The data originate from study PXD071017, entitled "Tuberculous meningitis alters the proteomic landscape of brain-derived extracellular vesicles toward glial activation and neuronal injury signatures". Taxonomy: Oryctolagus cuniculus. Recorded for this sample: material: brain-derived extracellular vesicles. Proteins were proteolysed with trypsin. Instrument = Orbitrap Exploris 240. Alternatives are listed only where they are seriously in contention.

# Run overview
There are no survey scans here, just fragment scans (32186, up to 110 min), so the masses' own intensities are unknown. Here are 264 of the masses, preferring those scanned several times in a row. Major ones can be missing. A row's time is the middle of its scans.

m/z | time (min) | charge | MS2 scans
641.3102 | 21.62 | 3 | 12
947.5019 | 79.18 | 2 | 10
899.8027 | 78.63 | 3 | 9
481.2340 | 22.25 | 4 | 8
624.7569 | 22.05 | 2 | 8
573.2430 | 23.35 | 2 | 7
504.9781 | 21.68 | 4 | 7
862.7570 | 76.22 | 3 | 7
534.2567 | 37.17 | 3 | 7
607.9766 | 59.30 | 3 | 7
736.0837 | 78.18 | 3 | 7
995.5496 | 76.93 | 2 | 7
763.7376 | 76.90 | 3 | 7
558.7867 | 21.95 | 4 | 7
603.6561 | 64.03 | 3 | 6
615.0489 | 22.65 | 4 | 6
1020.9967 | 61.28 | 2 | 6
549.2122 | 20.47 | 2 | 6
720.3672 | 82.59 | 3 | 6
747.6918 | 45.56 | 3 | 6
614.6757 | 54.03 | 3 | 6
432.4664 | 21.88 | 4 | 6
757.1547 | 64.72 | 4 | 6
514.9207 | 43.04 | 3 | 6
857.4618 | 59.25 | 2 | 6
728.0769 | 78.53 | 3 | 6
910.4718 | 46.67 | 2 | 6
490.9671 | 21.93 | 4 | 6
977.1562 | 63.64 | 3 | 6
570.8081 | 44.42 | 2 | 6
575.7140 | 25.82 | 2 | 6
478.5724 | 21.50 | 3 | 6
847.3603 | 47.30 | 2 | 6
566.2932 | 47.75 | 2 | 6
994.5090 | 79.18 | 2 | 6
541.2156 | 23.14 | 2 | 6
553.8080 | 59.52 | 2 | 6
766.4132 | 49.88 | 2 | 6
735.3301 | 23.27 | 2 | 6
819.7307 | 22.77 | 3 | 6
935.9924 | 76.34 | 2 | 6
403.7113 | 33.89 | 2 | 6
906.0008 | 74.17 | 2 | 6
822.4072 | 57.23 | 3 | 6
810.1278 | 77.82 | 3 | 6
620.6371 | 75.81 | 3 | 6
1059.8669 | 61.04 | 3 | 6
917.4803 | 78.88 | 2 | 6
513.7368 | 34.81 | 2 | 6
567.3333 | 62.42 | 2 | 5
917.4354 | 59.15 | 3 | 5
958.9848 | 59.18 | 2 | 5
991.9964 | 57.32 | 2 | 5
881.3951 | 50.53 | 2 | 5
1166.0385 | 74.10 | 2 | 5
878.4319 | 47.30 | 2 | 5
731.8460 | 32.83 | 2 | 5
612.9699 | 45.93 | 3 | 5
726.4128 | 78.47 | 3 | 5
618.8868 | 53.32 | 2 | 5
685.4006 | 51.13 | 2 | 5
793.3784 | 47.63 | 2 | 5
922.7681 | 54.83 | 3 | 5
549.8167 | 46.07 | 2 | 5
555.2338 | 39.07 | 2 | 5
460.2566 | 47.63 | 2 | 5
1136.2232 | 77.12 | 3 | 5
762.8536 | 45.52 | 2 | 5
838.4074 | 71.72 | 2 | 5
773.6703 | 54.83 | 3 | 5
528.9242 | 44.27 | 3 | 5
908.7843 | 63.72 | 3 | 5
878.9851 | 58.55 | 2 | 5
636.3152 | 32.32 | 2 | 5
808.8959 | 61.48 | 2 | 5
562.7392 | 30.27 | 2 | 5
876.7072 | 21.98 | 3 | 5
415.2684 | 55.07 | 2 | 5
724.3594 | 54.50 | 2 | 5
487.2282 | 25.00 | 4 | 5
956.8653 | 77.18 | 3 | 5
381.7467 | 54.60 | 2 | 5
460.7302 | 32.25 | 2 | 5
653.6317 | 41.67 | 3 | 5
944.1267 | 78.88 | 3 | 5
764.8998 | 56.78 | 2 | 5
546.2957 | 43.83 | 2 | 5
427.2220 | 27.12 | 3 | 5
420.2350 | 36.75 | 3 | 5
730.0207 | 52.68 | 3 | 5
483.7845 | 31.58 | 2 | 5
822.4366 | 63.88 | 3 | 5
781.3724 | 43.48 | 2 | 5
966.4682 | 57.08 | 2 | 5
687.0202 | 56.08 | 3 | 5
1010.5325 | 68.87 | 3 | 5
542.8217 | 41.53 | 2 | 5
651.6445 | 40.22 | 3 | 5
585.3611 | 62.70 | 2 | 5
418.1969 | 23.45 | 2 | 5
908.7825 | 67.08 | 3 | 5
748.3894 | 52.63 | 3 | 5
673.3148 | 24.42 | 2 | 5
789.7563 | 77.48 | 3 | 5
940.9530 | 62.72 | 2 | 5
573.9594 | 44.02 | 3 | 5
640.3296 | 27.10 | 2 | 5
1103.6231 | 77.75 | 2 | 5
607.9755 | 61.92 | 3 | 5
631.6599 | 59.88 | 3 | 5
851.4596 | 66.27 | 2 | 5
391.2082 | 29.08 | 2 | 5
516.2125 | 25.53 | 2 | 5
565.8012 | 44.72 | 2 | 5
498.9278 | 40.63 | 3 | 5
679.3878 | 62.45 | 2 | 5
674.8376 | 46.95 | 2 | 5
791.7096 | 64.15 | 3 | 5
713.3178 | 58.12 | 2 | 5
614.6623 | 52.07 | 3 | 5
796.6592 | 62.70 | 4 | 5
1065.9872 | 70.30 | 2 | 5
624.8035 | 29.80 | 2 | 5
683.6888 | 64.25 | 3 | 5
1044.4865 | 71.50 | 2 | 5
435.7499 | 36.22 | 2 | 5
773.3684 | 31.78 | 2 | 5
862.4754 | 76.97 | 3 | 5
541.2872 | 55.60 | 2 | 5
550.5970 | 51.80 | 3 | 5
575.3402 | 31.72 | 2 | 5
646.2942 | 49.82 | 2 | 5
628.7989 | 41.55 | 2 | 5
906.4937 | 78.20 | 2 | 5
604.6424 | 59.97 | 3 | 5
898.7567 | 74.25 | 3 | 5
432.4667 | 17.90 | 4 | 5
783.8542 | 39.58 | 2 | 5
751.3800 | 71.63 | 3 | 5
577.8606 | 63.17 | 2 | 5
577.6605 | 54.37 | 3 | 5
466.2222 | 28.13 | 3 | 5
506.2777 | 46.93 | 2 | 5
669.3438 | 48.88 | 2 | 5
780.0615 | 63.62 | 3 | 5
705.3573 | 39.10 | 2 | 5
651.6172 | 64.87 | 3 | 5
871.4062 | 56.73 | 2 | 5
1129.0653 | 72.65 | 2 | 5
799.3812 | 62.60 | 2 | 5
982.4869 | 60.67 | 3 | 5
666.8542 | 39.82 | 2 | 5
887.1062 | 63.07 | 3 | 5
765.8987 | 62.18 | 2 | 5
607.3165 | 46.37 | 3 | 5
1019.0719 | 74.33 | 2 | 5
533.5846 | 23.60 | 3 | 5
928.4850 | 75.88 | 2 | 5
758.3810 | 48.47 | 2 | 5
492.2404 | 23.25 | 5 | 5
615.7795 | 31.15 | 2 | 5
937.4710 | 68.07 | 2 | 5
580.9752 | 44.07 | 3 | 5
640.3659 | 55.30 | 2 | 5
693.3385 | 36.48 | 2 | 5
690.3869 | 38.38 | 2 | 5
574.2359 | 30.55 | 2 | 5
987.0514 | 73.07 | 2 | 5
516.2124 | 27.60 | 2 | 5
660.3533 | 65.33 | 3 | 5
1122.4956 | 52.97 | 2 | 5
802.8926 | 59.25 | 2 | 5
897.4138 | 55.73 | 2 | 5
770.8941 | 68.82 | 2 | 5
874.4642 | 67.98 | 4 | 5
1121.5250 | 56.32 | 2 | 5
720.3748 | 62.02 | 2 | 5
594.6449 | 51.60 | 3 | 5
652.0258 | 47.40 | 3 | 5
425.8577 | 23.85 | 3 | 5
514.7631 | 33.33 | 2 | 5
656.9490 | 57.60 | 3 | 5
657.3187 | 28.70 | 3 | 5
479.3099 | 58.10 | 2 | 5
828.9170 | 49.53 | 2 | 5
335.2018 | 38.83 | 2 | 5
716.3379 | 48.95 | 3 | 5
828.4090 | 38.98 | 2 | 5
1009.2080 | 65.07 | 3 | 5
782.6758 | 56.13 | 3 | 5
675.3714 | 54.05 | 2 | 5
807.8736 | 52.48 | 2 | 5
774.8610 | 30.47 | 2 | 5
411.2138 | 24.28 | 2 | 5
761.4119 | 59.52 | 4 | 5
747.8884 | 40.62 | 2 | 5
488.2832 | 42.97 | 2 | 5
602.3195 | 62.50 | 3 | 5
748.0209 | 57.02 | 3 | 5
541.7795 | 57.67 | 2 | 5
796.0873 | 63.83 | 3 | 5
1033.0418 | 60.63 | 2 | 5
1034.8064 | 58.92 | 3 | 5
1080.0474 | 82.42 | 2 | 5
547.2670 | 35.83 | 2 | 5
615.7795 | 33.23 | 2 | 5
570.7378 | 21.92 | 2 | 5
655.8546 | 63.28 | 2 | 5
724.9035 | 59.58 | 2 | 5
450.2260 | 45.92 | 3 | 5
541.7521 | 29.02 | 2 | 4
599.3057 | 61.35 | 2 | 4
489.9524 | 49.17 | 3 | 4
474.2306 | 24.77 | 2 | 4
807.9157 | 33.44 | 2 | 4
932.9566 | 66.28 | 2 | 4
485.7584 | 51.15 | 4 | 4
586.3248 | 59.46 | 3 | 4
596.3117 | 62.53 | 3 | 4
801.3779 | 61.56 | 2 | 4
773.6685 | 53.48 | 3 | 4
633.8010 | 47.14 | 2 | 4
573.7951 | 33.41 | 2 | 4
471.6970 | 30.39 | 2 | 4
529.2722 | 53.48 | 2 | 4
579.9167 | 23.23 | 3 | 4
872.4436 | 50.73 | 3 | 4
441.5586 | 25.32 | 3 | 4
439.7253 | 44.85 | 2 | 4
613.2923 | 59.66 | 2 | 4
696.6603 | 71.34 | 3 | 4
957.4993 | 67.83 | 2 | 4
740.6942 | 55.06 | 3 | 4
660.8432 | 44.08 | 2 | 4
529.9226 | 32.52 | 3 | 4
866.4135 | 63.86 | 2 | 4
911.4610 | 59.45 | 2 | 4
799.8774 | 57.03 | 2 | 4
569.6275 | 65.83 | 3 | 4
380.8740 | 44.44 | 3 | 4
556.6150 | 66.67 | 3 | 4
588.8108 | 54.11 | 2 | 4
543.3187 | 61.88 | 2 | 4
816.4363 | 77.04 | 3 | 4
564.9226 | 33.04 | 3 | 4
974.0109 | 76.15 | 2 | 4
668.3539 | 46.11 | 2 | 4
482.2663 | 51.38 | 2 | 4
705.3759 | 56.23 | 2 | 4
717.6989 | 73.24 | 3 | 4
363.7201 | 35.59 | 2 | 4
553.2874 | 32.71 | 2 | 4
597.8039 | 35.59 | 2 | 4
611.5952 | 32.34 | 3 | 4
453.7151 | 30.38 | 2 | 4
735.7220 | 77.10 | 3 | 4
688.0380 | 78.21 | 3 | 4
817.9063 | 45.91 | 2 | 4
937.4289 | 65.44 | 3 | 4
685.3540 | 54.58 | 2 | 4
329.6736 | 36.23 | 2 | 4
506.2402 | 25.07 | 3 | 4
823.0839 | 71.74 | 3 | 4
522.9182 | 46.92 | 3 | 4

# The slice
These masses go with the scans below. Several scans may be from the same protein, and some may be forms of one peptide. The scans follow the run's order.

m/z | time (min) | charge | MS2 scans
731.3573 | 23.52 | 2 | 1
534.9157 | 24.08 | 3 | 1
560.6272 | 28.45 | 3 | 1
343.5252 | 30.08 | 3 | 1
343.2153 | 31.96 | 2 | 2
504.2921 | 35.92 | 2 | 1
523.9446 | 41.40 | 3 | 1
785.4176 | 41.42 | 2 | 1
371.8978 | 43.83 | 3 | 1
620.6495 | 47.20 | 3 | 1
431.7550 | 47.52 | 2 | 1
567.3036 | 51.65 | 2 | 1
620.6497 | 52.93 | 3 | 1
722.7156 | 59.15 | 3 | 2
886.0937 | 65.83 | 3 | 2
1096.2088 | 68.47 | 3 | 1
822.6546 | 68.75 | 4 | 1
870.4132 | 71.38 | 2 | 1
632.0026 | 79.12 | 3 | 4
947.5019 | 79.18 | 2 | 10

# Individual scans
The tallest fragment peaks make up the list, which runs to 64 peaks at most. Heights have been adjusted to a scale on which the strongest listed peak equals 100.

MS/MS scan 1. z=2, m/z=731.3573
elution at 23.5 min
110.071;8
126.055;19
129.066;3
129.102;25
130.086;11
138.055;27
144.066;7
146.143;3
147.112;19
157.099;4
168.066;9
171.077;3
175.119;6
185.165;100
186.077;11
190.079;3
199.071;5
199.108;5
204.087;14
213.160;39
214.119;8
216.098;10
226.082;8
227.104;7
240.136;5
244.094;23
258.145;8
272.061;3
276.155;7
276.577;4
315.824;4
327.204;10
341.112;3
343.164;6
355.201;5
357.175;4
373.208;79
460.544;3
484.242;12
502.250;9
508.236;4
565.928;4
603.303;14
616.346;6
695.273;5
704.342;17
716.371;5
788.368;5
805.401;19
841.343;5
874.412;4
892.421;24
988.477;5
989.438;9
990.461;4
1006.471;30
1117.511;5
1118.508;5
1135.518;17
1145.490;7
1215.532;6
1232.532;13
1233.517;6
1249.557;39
Best candidate: IVNENSTTTEPEK (99%)
Protein: non-specific serine/threonine protein kinase (SLK, G1SIX1)
Assignments:
y(1)-H2O+	129.102
y(1)-NH3+	130.086
y(1)+	147.112
a(2)+	185.165
internal EP-CO	199.108
b(2)+	213.160
internal VN	214.119
internal NE-CO	216.098
internal NE-H2O	226.082
internal EP	227.104
internal NE	244.094
y(2)-H2O+	258.145
y(2)+	276.155
b(3)+	327.204
internal VNE	343.164
y(3)-H2O+	355.201
y(3)+	373.208
y(4)-H2O+	484.242
y(4)+	502.250
y(5)+	603.303
y(6)+	704.342
y(7)-NH3+	788.368
y(7)+	805.401
y(8)-H2O+	874.412
y(8)+	892.421
y(9)-H2O+	988.477
y(9)-NH3+	989.438
y(9)+	1006.471
y(10)-H2O+	1117.511
y(10)-H2O+ 13C	1118.508
y(10)+	1135.518
y(11)-NH3+	1232.532
y(11)+	1249.557

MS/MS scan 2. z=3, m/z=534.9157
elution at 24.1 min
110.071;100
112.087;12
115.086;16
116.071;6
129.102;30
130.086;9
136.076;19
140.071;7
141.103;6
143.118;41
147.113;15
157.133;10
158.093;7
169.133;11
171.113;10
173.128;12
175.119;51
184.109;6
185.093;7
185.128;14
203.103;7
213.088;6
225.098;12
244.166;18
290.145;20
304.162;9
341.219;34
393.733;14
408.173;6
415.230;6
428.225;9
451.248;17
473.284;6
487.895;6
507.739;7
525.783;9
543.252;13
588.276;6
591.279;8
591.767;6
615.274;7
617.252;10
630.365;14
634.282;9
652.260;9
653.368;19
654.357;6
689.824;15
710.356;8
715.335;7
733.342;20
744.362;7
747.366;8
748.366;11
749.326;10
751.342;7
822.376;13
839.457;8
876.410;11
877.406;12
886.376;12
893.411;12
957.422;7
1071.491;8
Best candidate: HSSGSMDDRPSLSAR (90%)
Protein: Small G protein signaling modulator 1 (SGSM1, A0A5F9DM60)
Assignments:
imm H	110.071
imm R-NH3	112.087
y(1)-NH3+	158.093
y(1)+	175.119
b(2)+	225.098
y(7)++	393.733
y(8)++	451.248
y(6)+	630.365
y(13)++	689.824
y(14)++	733.342

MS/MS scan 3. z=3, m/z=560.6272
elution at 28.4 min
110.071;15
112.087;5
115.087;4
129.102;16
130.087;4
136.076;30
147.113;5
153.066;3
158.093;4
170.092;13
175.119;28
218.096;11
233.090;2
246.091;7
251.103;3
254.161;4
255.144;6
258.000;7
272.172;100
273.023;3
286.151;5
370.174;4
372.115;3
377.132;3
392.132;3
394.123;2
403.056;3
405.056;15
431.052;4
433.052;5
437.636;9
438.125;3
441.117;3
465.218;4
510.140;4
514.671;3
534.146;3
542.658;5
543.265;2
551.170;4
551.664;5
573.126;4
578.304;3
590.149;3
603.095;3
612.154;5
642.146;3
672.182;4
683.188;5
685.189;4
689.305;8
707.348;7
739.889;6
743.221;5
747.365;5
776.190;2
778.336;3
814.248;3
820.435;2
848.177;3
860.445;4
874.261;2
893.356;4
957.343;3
Best candidate: HQQALEIIDNNKEK (90%)
Protein: Secernin 3 (SCRN3, G1T1E6)
Assignments:
imm H	110.071
y(1)-H2O+	129.102
y(1)-NH3+	130.087
y(1)+	147.113
b(4)+	465.218
b(5)+	578.304
b(6)+	707.348
y(6)+	747.365
b(7)+	820.435
y(7)+	860.445

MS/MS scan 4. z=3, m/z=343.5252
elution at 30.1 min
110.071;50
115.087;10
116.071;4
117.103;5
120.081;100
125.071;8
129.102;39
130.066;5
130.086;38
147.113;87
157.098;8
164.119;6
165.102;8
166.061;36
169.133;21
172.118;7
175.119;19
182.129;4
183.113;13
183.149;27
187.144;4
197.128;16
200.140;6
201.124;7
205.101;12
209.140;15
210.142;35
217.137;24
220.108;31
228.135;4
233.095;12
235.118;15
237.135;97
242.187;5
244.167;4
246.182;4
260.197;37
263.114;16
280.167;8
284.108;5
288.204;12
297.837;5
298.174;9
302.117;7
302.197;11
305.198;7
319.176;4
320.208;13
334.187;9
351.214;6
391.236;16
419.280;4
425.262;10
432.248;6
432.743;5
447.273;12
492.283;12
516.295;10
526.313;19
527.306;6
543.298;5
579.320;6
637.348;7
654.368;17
Best candidate: FQVQTHLR (99%)
Protein: E2 domain-containing protein (G1SQ43)
Assignments:
imm H	110.071
imm F	120.081
y(1)+	175.119
y(2)+	288.204
y(5)-NH3++	319.176
y(3)+	425.262
y(7)-H2O++	432.248
y(7)-NH3++	432.743
y(4)+	526.313
y(5)-NH3+	637.348
y(5)+	654.368
Likely also present: VHPISTMLK, charge 3, m/z 342.53; its peaks: y(1)+ 147.113, b(2)+ 237.135, y(2)+ 260.197, b(3)+ 334.187, y(3)+ 391.236, b(4)+ 447.273, y(4)+ 492.283, y(5)+ 579.320

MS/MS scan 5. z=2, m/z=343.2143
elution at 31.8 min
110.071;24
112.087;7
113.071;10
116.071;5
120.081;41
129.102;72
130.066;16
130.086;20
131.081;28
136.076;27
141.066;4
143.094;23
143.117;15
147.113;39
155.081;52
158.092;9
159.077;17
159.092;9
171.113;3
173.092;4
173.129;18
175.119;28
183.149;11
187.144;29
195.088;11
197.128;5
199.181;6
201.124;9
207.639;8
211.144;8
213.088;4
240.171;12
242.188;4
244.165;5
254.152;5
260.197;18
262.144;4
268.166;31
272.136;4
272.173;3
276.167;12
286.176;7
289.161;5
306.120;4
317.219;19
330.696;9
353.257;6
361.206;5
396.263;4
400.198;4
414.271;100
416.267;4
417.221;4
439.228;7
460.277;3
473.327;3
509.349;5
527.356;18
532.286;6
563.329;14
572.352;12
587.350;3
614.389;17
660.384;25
Best candidate: ASLPGIK (99%)
Protein: Elongation factor 1-beta (EEF1B, P34826)
Assignments:
y(1)-H2O+	129.102
y(1)-NH3+	130.086
a(2)+	131.081
b(2)-H2O+	141.066
y(1)+	147.113
b(2)+	159.077
y(4)++	207.639
y(2)-H2O+	242.188
a(3)+	244.165
b(3)-H2O+	254.152
y(2)+	260.197
internal LPG	268.166
y(3)+	317.219
y(4)-H2O+	396.263
y(4)+	414.271
y(5)+	527.356
y(6)+	614.389

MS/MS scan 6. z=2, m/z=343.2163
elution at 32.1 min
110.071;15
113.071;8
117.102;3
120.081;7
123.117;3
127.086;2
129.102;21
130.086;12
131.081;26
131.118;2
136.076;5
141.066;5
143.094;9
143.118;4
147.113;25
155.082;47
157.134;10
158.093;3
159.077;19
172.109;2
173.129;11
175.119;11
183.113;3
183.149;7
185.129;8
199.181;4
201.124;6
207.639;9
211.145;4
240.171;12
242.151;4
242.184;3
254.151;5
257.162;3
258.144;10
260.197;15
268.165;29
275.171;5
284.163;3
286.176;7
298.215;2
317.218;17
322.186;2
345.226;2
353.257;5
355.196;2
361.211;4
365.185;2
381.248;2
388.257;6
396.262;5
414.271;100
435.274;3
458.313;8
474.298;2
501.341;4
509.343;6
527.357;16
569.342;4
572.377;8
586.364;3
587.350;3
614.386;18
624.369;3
The same precursor as scan 5 and at about the same time. Shared peaks include that scan's b(2)+, y(1)+, y(2)+, y(3)+, y(4)+, y(4)++, y(5)+ and y(6)+.
Best candidate: ASLPGIK (99%)
Protein: Elongation factor 1-beta (EEF1B, P34826)
Assignments:
internal PG-CO	127.086
y(1)-H2O+	129.102
y(1)-NH3+	130.086
a(2)+	131.081
b(2)-H2O+	141.066
y(1)+	147.113
internal PG	155.082
b(2)+	159.077
internal SL-CO	173.129
internal SL-H2O	183.113
internal LP-CO	183.149
internal SL	201.124
y(4)++	207.639
internal LP	211.145
y(2)-H2O+	242.184
b(3)-H2O+	254.151
y(2)+	260.197
internal LPG	268.165
y(3)+	317.218
internal SLPG	355.196
internal LPGI	381.248
y(4)-H2O+	396.262
y(4)+	414.271
y(5)+	527.357
y(6)+	614.386

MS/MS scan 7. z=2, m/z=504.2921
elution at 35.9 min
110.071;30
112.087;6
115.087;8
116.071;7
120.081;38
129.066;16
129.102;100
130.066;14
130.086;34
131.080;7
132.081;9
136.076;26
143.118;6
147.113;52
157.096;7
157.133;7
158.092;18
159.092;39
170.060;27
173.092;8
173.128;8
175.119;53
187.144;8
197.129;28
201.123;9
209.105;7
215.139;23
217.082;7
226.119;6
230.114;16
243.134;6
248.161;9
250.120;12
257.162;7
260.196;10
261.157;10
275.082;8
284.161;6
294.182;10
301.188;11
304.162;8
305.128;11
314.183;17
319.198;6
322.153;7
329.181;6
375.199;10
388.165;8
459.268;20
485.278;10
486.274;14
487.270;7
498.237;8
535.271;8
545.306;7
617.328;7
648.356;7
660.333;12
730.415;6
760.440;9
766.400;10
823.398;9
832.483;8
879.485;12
Best candidate: KLETELFK (99%)
Protein: Secernin 3 (SCRN3, G1T1E6)
Assignments:
imm F	120.081
y(1)-H2O+	129.102
y(1)-NH3+	130.086
y(1)+	147.113
y(2)+	294.182
y(6)+	766.400
y(7)+	879.485

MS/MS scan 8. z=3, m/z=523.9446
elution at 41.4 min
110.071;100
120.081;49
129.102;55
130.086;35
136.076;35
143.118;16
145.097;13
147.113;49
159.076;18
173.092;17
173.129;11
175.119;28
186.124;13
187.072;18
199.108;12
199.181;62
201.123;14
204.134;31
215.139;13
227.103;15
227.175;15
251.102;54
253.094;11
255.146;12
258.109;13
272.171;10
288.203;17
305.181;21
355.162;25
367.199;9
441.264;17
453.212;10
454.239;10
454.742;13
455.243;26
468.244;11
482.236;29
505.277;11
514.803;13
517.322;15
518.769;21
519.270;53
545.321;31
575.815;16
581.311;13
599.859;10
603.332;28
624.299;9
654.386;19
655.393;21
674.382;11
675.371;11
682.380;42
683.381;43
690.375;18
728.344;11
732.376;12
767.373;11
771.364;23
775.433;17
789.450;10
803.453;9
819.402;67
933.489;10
Best candidate: HSSGIVADLSQQSLK (90%)
Protein: Protein phosphatase 1 regulatory subunit 7 (PPP1R7, G1TS93)
Assignments:
imm H	110.071
y(1)-H2O+	129.102
y(1)-NH3+	130.086
y(1)+	147.113
a(5)+	454.239
b(5)+	482.236
b(6)+	581.311
y(6)+	690.375
b(8)+	767.373
y(7)+	803.453

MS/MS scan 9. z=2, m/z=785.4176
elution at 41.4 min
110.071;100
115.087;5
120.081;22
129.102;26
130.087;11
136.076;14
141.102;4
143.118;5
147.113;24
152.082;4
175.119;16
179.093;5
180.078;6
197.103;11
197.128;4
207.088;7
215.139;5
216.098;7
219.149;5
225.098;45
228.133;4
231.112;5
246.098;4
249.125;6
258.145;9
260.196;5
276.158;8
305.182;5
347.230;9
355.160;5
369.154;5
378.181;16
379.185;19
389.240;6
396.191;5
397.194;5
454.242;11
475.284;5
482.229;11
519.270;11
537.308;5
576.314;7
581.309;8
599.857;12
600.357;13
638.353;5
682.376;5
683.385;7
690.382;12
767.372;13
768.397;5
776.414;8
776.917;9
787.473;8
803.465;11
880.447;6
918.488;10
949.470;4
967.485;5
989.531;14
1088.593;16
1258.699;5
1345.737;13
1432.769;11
Same neutral mass as scan 8, in a different charge state and at about the same time. Recurring here: scan 8's b(5)+, b(6)+, b(8)+, y(1)+, y(6)+ and y(7)+.
Best candidate: HSSGIVADLSQQSLK (99%)
Protein: Protein phosphatase 1 regulatory subunit 7 (PPP1R7, G1TS93)
Assignments:
imm H	110.071
y(1)-H2O+	129.102
y(1)-NH3+	130.087
y(1)+	147.113
a(2)+	197.103
b(2)-H2O+	207.088
internal SQ	216.098
b(2)+	225.098
internal SGI	258.145
y(2)+	260.196
y(3)+	347.230
b(4)+	369.154
a(5)+	454.242
y(4)+	475.284
b(5)+	482.229
b(6)+	581.309
y(6)+	690.382
b(8)+	767.372
precursor-H2O++	776.414
precursor-NH3++	776.917
y(7)+	803.465
b(9)+	880.447
y(8)+	918.488
b(10)-H2O+	949.470
b(10)+	967.485
y(9)+	989.531
y(10)+	1088.593
y(12)+	1258.699
y(13)+	1345.737
y(14)+	1432.769

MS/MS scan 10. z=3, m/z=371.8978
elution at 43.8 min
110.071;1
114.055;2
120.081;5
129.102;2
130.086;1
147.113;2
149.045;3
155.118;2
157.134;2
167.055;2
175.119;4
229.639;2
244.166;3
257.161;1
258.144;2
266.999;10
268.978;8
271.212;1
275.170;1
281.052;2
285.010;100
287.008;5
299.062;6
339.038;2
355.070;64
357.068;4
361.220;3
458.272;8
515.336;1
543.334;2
Best candidate: KVMLALPSVR (90%)
Protein: Protein phosphatase 1 regulatory subunit 7 (PPP1R7, G1TS93)
Assignments:
y(1)+	175.119
y(4)++	229.639
y(2)-NH3+	257.161
y(3)+	361.220
y(4)+	458.272
a(5)+	515.336
b(5)+	543.334

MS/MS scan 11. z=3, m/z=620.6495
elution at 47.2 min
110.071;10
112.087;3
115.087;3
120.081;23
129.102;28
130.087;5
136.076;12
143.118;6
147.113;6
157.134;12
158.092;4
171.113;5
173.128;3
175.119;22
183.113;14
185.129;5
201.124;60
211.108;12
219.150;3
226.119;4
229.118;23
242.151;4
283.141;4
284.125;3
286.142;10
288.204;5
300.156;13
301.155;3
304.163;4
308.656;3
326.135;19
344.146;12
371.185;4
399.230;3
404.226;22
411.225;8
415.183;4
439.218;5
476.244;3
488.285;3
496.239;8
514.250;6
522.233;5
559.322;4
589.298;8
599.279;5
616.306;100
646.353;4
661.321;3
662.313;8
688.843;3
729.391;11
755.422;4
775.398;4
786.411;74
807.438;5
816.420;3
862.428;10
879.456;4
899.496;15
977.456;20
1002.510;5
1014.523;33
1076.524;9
Best candidate: EVSGSRVNHSVTHEPPK (90%)
Protein: Eph LBD domain-containing protein (G1TXV5)
Assignments:
imm H	110.071
imm R-NH3	112.087
y(1)-H2O+	129.102
y(1)-NH3+	130.087
y(1)+	147.113
y(3)++	171.113
a(2)+	201.124
b(2)-H2O+	211.108
b(2)+	229.118
y(5)++	304.163
b(6)++	308.656
y(7)++	404.226
b(6)-NH3+	599.279
b(6)+	616.306
y(7)+	807.438
y(15)++	816.420

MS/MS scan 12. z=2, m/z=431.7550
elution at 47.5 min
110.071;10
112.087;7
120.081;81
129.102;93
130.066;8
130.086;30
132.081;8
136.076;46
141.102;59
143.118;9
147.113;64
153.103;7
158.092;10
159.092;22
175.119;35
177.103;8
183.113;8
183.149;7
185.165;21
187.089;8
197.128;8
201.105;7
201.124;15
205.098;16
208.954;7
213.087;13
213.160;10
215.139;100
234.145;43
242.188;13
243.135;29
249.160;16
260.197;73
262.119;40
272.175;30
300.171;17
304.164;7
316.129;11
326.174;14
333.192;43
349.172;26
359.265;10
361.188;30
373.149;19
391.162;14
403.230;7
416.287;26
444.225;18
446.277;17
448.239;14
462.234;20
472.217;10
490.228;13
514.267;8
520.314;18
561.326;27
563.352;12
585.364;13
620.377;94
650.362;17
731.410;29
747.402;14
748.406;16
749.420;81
Best candidate: IEGFGVLK (99%)
Protein: Protein phosphatase 1 regulatory subunit 7 (PPP1R7, G1TS93)
Assignments:
imm F	120.081
y(1)-H2O+	129.102
y(1)-NH3+	130.086
y(1)+	147.113
a(2)+	215.139
y(2)-H2O+	242.188
b(2)+	243.135
y(2)+	260.197
internal GFG	262.119
internal FGV	304.164
y(3)+	359.265
internal GFGV	361.188
internal EGFG	391.162
y(4)+	416.287
y(5)+	563.352
y(6)+	620.377
y(7)-H2O+	731.410
y(7)+	749.420
Likely also present: IWLVDSK, charge 2, m/z 430.75; its peaks: y(2)+ 234.145, b(2)+ 300.171, y(3)+ 349.172, y(4)+ 448.239, y(5)+ 561.326, y(6)+ 747.402

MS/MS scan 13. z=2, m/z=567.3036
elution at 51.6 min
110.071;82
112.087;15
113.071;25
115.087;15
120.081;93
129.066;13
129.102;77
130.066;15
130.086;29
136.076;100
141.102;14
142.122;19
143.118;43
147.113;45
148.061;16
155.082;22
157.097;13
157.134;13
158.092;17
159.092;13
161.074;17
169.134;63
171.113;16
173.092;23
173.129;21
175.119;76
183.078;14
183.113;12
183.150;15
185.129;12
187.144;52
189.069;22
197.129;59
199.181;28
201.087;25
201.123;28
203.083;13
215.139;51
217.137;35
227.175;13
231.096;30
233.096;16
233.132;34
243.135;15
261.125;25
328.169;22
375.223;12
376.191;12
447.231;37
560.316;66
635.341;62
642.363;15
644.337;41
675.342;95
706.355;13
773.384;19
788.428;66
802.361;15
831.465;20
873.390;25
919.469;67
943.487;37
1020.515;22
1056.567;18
Best candidate: LTMLDIASNR (99%)
Protein: Protein phosphatase 1 regulatory subunit 7 (PPP1R7, G1TS93)
Assignments:
imm R-NH3	112.087
y(1)-NH3+	158.092
y(1)+	175.119
a(2)+	187.144
b(2)-H2O+	197.129
b(2)+	215.139
b(3)-H2O+	328.169
y(3)+	376.191
y(4)+	447.231
y(5)+	560.316
y(6)+	675.342
y(7)+	788.428
y(8)+	919.469
y(9)+	1020.515
Likely also present: EAVTEILGIEPDREK, charge 3, m/z 566.97; its peaks: y(1)+ 147.113, b(2)+ 201.087, y(5)+ 644.337, y(6)+ 773.384, y(8)+ 943.487, y(9)+ 1056.567

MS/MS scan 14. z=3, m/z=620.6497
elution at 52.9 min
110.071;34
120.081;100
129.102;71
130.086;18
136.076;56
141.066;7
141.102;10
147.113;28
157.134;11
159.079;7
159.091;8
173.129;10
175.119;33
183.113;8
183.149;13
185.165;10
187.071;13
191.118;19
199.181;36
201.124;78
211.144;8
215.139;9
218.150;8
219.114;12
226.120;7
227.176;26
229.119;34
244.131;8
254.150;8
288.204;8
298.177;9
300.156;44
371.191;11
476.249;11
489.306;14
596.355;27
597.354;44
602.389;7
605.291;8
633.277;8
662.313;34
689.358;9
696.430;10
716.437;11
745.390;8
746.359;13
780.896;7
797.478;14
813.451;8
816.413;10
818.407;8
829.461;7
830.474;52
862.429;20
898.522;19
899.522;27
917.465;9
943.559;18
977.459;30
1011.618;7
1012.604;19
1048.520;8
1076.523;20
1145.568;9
Same precursor as scan 11, but 6 min later. Recurring here: scan 11's b(2)+, y(1)+ and y(15)++.
Best candidate: EVSGSRVNHSVTHEPPK (60%)
Protein: Eph LBD domain-containing protein (G1TXV5), if the peptide is right
Assignments:
imm H	110.071
y(1)-H2O+	129.102
y(1)-NH3+	130.086
y(1)+	147.113
a(2)+	201.124
b(2)+	229.119
y(15)++	816.413
y(10)+	1145.568

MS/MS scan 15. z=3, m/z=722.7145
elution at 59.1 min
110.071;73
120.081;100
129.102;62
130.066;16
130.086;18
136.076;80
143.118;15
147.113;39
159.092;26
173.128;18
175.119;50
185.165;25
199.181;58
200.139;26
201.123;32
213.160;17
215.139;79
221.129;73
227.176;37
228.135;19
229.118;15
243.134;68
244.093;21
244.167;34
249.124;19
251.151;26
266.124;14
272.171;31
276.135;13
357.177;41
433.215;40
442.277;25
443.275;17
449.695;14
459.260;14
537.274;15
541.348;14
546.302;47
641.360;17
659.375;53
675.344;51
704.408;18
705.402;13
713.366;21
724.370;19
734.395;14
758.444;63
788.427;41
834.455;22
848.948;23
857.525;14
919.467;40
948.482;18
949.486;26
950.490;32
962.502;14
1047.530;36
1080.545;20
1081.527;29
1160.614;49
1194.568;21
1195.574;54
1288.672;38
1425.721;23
Best candidate: IENIGTLHQLQMLELGSNR (99%)
Protein: Protein phosphatase 1 regulatory subunit 7 (PPP1R7, G1TS93)
Assignments:
imm H	110.071
y(1)+	175.119
a(2)+	215.139
b(2)+	243.134
b(3)+	357.177
y(4)+	433.215
y(5)+	546.302
y(6)+	675.344
y(12)++	713.366
y(7)+	788.427
y(15)++	848.948
y(8)+	919.467
y(17)++	962.502
y(9)+	1047.530
y(10)+	1160.614
y(11)+	1288.672
y(12)+	1425.721
Likely also present: TFNMDEYVGLPR, charge 2, m/z 721.34; its peaks: b(2)+ 249.124, y(2)+ 272.171, y(4)+ 442.277, y(5)+ 541.348, y(6)+ 704.408, y(8)+ 948.482

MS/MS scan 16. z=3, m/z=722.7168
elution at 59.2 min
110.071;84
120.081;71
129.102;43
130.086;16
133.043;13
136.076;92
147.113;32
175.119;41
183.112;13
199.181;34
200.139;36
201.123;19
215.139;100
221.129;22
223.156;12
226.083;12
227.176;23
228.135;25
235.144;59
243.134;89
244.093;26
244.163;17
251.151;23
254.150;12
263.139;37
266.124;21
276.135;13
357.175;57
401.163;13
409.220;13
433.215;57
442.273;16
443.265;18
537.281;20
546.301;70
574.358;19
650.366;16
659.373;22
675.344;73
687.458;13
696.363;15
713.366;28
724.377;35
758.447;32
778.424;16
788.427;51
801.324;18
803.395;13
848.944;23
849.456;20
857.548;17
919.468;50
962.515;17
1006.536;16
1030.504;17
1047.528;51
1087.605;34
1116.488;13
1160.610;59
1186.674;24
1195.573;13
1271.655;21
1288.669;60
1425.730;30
The same precursor as scan 15 and at about the same time. The peaks in common include scan 15's y(8)+, y(9)+, y(10)+, y(11)+, y(12)+, y(12)++, y(15)++ and y(17)++.
Best candidate: IENIGTLHQLQMLELGSNR (99%)
Protein: Protein phosphatase 1 regulatory subunit 7 (PPP1R7, G1TS93)
Assignments:
imm H	110.071
y(1)+	175.119
internal NI-CO	200.139
a(2)+	215.139
internal LH-CO	223.156
internal EN-H2O	226.083
internal NI	228.135
b(2)+	243.134
internal EN	244.093
internal LH	251.151
internal HQ	266.124
b(3)+	357.175
internal GTLH	409.220
y(4)+	433.215
y(5)+	546.301
y(6)+	675.344
y(12)++	713.366
y(7)+	788.427
y(15)++	848.944
y(8)+	919.468
y(17)++	962.515
b(9)+	1006.536
y(9)-NH3+	1030.504
y(9)+	1047.528
y(10)+	1160.610
y(11)+	1288.669
y(12)+	1425.730

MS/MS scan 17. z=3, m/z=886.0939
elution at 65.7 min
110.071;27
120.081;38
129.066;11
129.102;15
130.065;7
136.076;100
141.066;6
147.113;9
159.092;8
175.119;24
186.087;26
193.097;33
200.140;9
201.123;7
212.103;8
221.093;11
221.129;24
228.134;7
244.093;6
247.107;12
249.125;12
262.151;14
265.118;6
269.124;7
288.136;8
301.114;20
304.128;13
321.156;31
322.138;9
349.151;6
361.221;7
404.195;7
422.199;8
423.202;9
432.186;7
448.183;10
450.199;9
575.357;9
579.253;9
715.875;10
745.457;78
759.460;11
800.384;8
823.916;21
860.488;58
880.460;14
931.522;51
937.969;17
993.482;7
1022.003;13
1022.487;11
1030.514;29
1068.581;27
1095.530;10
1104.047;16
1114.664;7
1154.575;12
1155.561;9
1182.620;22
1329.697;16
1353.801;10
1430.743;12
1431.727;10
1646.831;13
Best candidate: none found

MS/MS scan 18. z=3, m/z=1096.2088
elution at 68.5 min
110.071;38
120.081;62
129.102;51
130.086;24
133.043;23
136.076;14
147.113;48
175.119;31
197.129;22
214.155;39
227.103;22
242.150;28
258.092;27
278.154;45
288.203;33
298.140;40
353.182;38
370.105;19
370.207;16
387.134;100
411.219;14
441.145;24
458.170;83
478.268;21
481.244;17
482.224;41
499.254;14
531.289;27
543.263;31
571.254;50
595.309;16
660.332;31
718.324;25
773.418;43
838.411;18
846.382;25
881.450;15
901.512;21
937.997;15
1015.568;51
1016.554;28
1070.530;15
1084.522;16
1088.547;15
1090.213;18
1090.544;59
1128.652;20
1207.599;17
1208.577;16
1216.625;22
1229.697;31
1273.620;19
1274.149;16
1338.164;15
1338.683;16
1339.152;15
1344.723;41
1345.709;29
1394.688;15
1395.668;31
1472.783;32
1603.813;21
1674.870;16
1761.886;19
Best candidate: QLQELEDKQNADISAMQDTINKLENELR (99%)
Protein: Neurofilament light polypeptide (NEFL, G1TJK2)
Assignments:
y(1)+	175.119
a(2)+	214.155
b(2)+	242.150
y(2)+	288.203
b(3)-NH3+	353.182
b(3)+	370.207
b(4)-H2O+	481.244
b(4)-NH3+	482.224
b(4)+	499.254
y(4)+	531.289
b(5)-NH3+	595.309
y(5)+	660.332
y(6)+	773.418
b(7)-H2O+	838.411
y(15)++	881.450
y(7)+	901.512
y(16)++	937.997
y(8)+	1015.568
precursor-H2O+++	1090.213
precursor-NH3+++	1090.544
y(9)+	1128.652
y(21)-NH3++	1207.599
b(10)-H2O+	1208.577
y(10)+	1229.697
y(22)++	1273.620
y(23)++	1338.164
y(11)+	1344.723
y(24)++	1394.688
y(12)+	1472.783
y(13)+	1603.813
y(14)+	1674.870
y(15)+	1761.886

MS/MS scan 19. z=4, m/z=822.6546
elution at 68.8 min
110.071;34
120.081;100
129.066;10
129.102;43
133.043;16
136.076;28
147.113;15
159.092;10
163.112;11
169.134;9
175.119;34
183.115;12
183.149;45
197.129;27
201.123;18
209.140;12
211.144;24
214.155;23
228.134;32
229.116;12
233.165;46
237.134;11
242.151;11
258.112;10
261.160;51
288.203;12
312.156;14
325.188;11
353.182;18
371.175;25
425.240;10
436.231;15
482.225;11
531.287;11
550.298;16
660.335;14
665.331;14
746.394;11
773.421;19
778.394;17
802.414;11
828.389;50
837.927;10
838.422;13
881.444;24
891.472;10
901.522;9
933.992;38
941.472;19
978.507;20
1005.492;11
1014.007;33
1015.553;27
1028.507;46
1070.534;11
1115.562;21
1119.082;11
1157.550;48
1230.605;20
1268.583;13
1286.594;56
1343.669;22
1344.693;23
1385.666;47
Relative to scan 18, the neutral mass is about 0.98 Da heavier. Recurring here: that scan's y(1)+, y(2)+, y(4)+, y(5)+, y(6)+, y(7)+, y(8)+ and y(15)++.
Best candidate: QLQELEDKQN[Deamidated]ADISAMQDTINKLENELR (55%); else QLQELEDKQNADISAMQDTINKLENELR isolated at M+1 (10%)
The extra dalton could be deamidation or an isotope peak.
Protein: Neurofilament light polypeptide (NEFL, G1TJK2), if the peptide is right
Assignments for the leading candidate:
y(1)+	175.119
a(2)+	214.155
b(2)+	242.151
y(2)+	288.203
b(3)-NH3+	353.182
b(4)-NH3+	482.225
y(4)+	531.287
y(5)+	660.335
y(6)+	773.421
y(13)++	802.414
y(14)++	837.927
y(14)++ 13C	838.422
y(15)++	881.444
y(7)+	901.522
y(8)+	1015.553
y(11)+	1344.693

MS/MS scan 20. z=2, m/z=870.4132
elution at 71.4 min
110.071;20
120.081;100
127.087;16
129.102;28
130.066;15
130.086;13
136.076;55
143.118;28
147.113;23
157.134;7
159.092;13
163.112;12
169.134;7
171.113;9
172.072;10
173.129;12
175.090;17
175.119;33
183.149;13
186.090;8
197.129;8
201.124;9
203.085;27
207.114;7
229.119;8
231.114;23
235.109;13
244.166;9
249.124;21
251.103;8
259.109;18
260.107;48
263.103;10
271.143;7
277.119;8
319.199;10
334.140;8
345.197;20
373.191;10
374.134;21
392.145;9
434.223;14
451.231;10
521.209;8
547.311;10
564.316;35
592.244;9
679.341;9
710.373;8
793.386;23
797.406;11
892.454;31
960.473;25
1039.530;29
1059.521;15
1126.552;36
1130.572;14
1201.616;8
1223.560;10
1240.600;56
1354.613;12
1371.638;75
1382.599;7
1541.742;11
Best candidate: EFDFAAVYSYLDTAK (99%)
Protein: Secernin 3 (SCRN3, G1T1E6)
Assignments:
imm F	120.081
y(1)-H2O+	129.102
y(1)-NH3+	130.086
imm Y	136.076
y(1)+	147.113
y(2)-NH3+	201.124
a(2)+	249.124
b(2)-H2O+	259.109
b(2)+	277.119
y(3)+	319.199
internal DFA	334.140
b(3)-H2O+	374.134
b(3)+	392.145
y(4)+	434.223
b(4)-H2O+	521.209
y(5)+	547.311
b(5)-H2O+	592.244
y(6)+	710.373
y(7)+	797.406
y(8)+	960.473
y(9)+	1059.521
y(10)+	1130.572
y(11)+	1201.616

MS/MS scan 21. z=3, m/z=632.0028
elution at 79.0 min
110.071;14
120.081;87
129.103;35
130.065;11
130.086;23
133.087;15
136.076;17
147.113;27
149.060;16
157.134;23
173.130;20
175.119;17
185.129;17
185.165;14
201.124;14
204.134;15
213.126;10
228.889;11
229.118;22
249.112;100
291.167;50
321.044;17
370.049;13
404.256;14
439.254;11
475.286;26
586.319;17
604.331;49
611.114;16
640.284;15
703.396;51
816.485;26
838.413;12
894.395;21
Best candidate: GPGTSFEFALAIVEALSGK (99%)
Protein: Parkinson disease protein 7 homolog (PARK7, G1TBS1)
Assignments:
imm F	120.081
y(1)-H2O+	129.103
y(1)-NH3+	130.086
y(1)+	147.113
internal AL-CO	157.134
internal LS-CO	173.130
internal AL	185.129
internal LS	201.124
y(2)+	204.134
internal VE	229.118
y(3)+	291.167
y(5)+	475.286
y(6)-H2O+	586.319
y(6)+	604.331
y(7)+	703.396
y(8)+	816.485
b(9)+	894.395

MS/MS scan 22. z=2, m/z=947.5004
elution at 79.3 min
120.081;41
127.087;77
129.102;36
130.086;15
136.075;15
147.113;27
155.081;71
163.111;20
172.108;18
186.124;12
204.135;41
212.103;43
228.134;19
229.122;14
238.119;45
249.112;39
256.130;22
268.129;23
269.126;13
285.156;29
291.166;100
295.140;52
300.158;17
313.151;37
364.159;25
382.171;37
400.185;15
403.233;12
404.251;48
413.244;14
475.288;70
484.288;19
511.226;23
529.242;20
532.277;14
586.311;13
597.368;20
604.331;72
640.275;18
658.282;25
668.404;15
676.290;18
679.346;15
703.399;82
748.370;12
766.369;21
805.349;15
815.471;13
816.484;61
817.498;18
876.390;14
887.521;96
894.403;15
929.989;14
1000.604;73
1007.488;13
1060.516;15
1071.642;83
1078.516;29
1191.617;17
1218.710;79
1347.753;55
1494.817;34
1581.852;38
Same neutral mass as scan 21, at another charge and at about the same time. Shared peaks include that scan's b(9)+, y(1)+, y(2)+, y(3)+, y(5)+, y(6)+, y(7)+ and y(8)+.
Best candidate: GPGTSFEFALAIVEALSGK (99%)
Protein: Parkinson disease protein 7 homolog (PARK7, G1TBS1)
Assignments:
imm F	120.081
a(2)+	127.087
y(1)-H2O+	129.102
y(1)-NH3+	130.086
y(1)+	147.113
b(2)+	155.081
y(2)-H2O+	186.124
y(2)+	204.135
b(3)+	212.103
internal PGT-H2O	238.119
internal PGT	256.130
a(4)+	285.156
y(3)+	291.166
b(4)-H2O+	295.140
internal VEA	300.158
b(4)+	313.151
b(5)-H2O+	382.171
b(5)+	400.185
internal FALA	403.233
y(4)+	404.251
y(5)+	475.288
b(6)-H2O+	529.242
y(6)+	604.331
b(7)-H2O+	658.282
b(7)+	676.290
y(7)+	703.399
b(8)-H2O+	805.349
y(8)+	816.484
b(9)-H2O+	876.390
y(9)+	887.521
b(9)+	894.403
y(10)+	1000.604
b(10)+	1007.488
b(11)-H2O+	1060.516
y(11)+	1071.642
b(11)+	1078.516
y(12)+	1218.710
y(13)+	1347.753
y(14)+	1494.817
y(15)+	1581.852

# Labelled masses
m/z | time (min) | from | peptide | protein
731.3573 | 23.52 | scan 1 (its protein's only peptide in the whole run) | IVNENSTTTEPEK | SLK (rests on one peptide)
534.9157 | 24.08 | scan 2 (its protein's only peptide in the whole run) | HSSGSMDDRPSLSAR | SGSM1 (rests on one peptide)
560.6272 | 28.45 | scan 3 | HQQALEIIDNNKEK | SCRN3
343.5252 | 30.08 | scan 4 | FQVQTHLR | E2 domain-containing protein (G1SQ43)
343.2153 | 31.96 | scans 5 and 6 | ASLPGIK | EEF1B
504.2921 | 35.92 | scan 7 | KLETELFK | SCRN3
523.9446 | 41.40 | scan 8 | HSSGIVADLSQQSLK | PPP1R7
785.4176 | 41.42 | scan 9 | HSSGIVADLSQQSLK | PPP1R7
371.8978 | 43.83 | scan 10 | KVMLALPSVR | PPP1R7
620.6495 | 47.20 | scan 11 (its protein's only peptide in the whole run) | EVSGSRVNHSVTHEPPK | Eph LBD domain-containing protein (G1TXV5) (rests on one peptide)
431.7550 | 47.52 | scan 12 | IEGFGVLK | PPP1R7
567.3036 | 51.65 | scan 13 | LTMLDIASNR | PPP1R7
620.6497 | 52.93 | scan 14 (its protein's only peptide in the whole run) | EVSGSRVNHSVTHEPPK (uncertain) | Eph LBD domain-containing protein (G1TXV5), if the peptide is right (rests on one peptide)
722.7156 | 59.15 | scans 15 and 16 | IENIGTLHQLQMLELGSNR | PPP1R7
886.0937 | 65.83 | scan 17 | not assigned | -
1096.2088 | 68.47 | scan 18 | QLQELEDKQNADISAMQDTINKLENELR | NEFL
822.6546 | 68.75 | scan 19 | QLQELEDKQN[Deamidated]ADISAMQDTINKLENELR (uncertain) | NEFL, if the peptide is right
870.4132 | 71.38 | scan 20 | EFDFAAVYSYLDTAK | SCRN3
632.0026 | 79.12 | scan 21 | GPGTSFEFALAIVEALSGK | PARK7
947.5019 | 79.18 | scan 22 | GPGTSFEFALAIVEALSGK | PARK7

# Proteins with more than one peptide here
- Scans 3, 7 and 20: 3 peptides of Secernin 3 (SCRN3, G1T1E6). These scans cover residues 217-231, 354-367 and 377-384 of its 421 residues.
- Scans 8, 9, 10, 12, 13, 15 and 16: 5 peptides of Protein phosphatase 1 regulatory subunit 7 (PPP1R7, G1TS93). These scans cover residues 21-35, 77-84, 165-183, 262-271 and 328-337 of its 346 residues.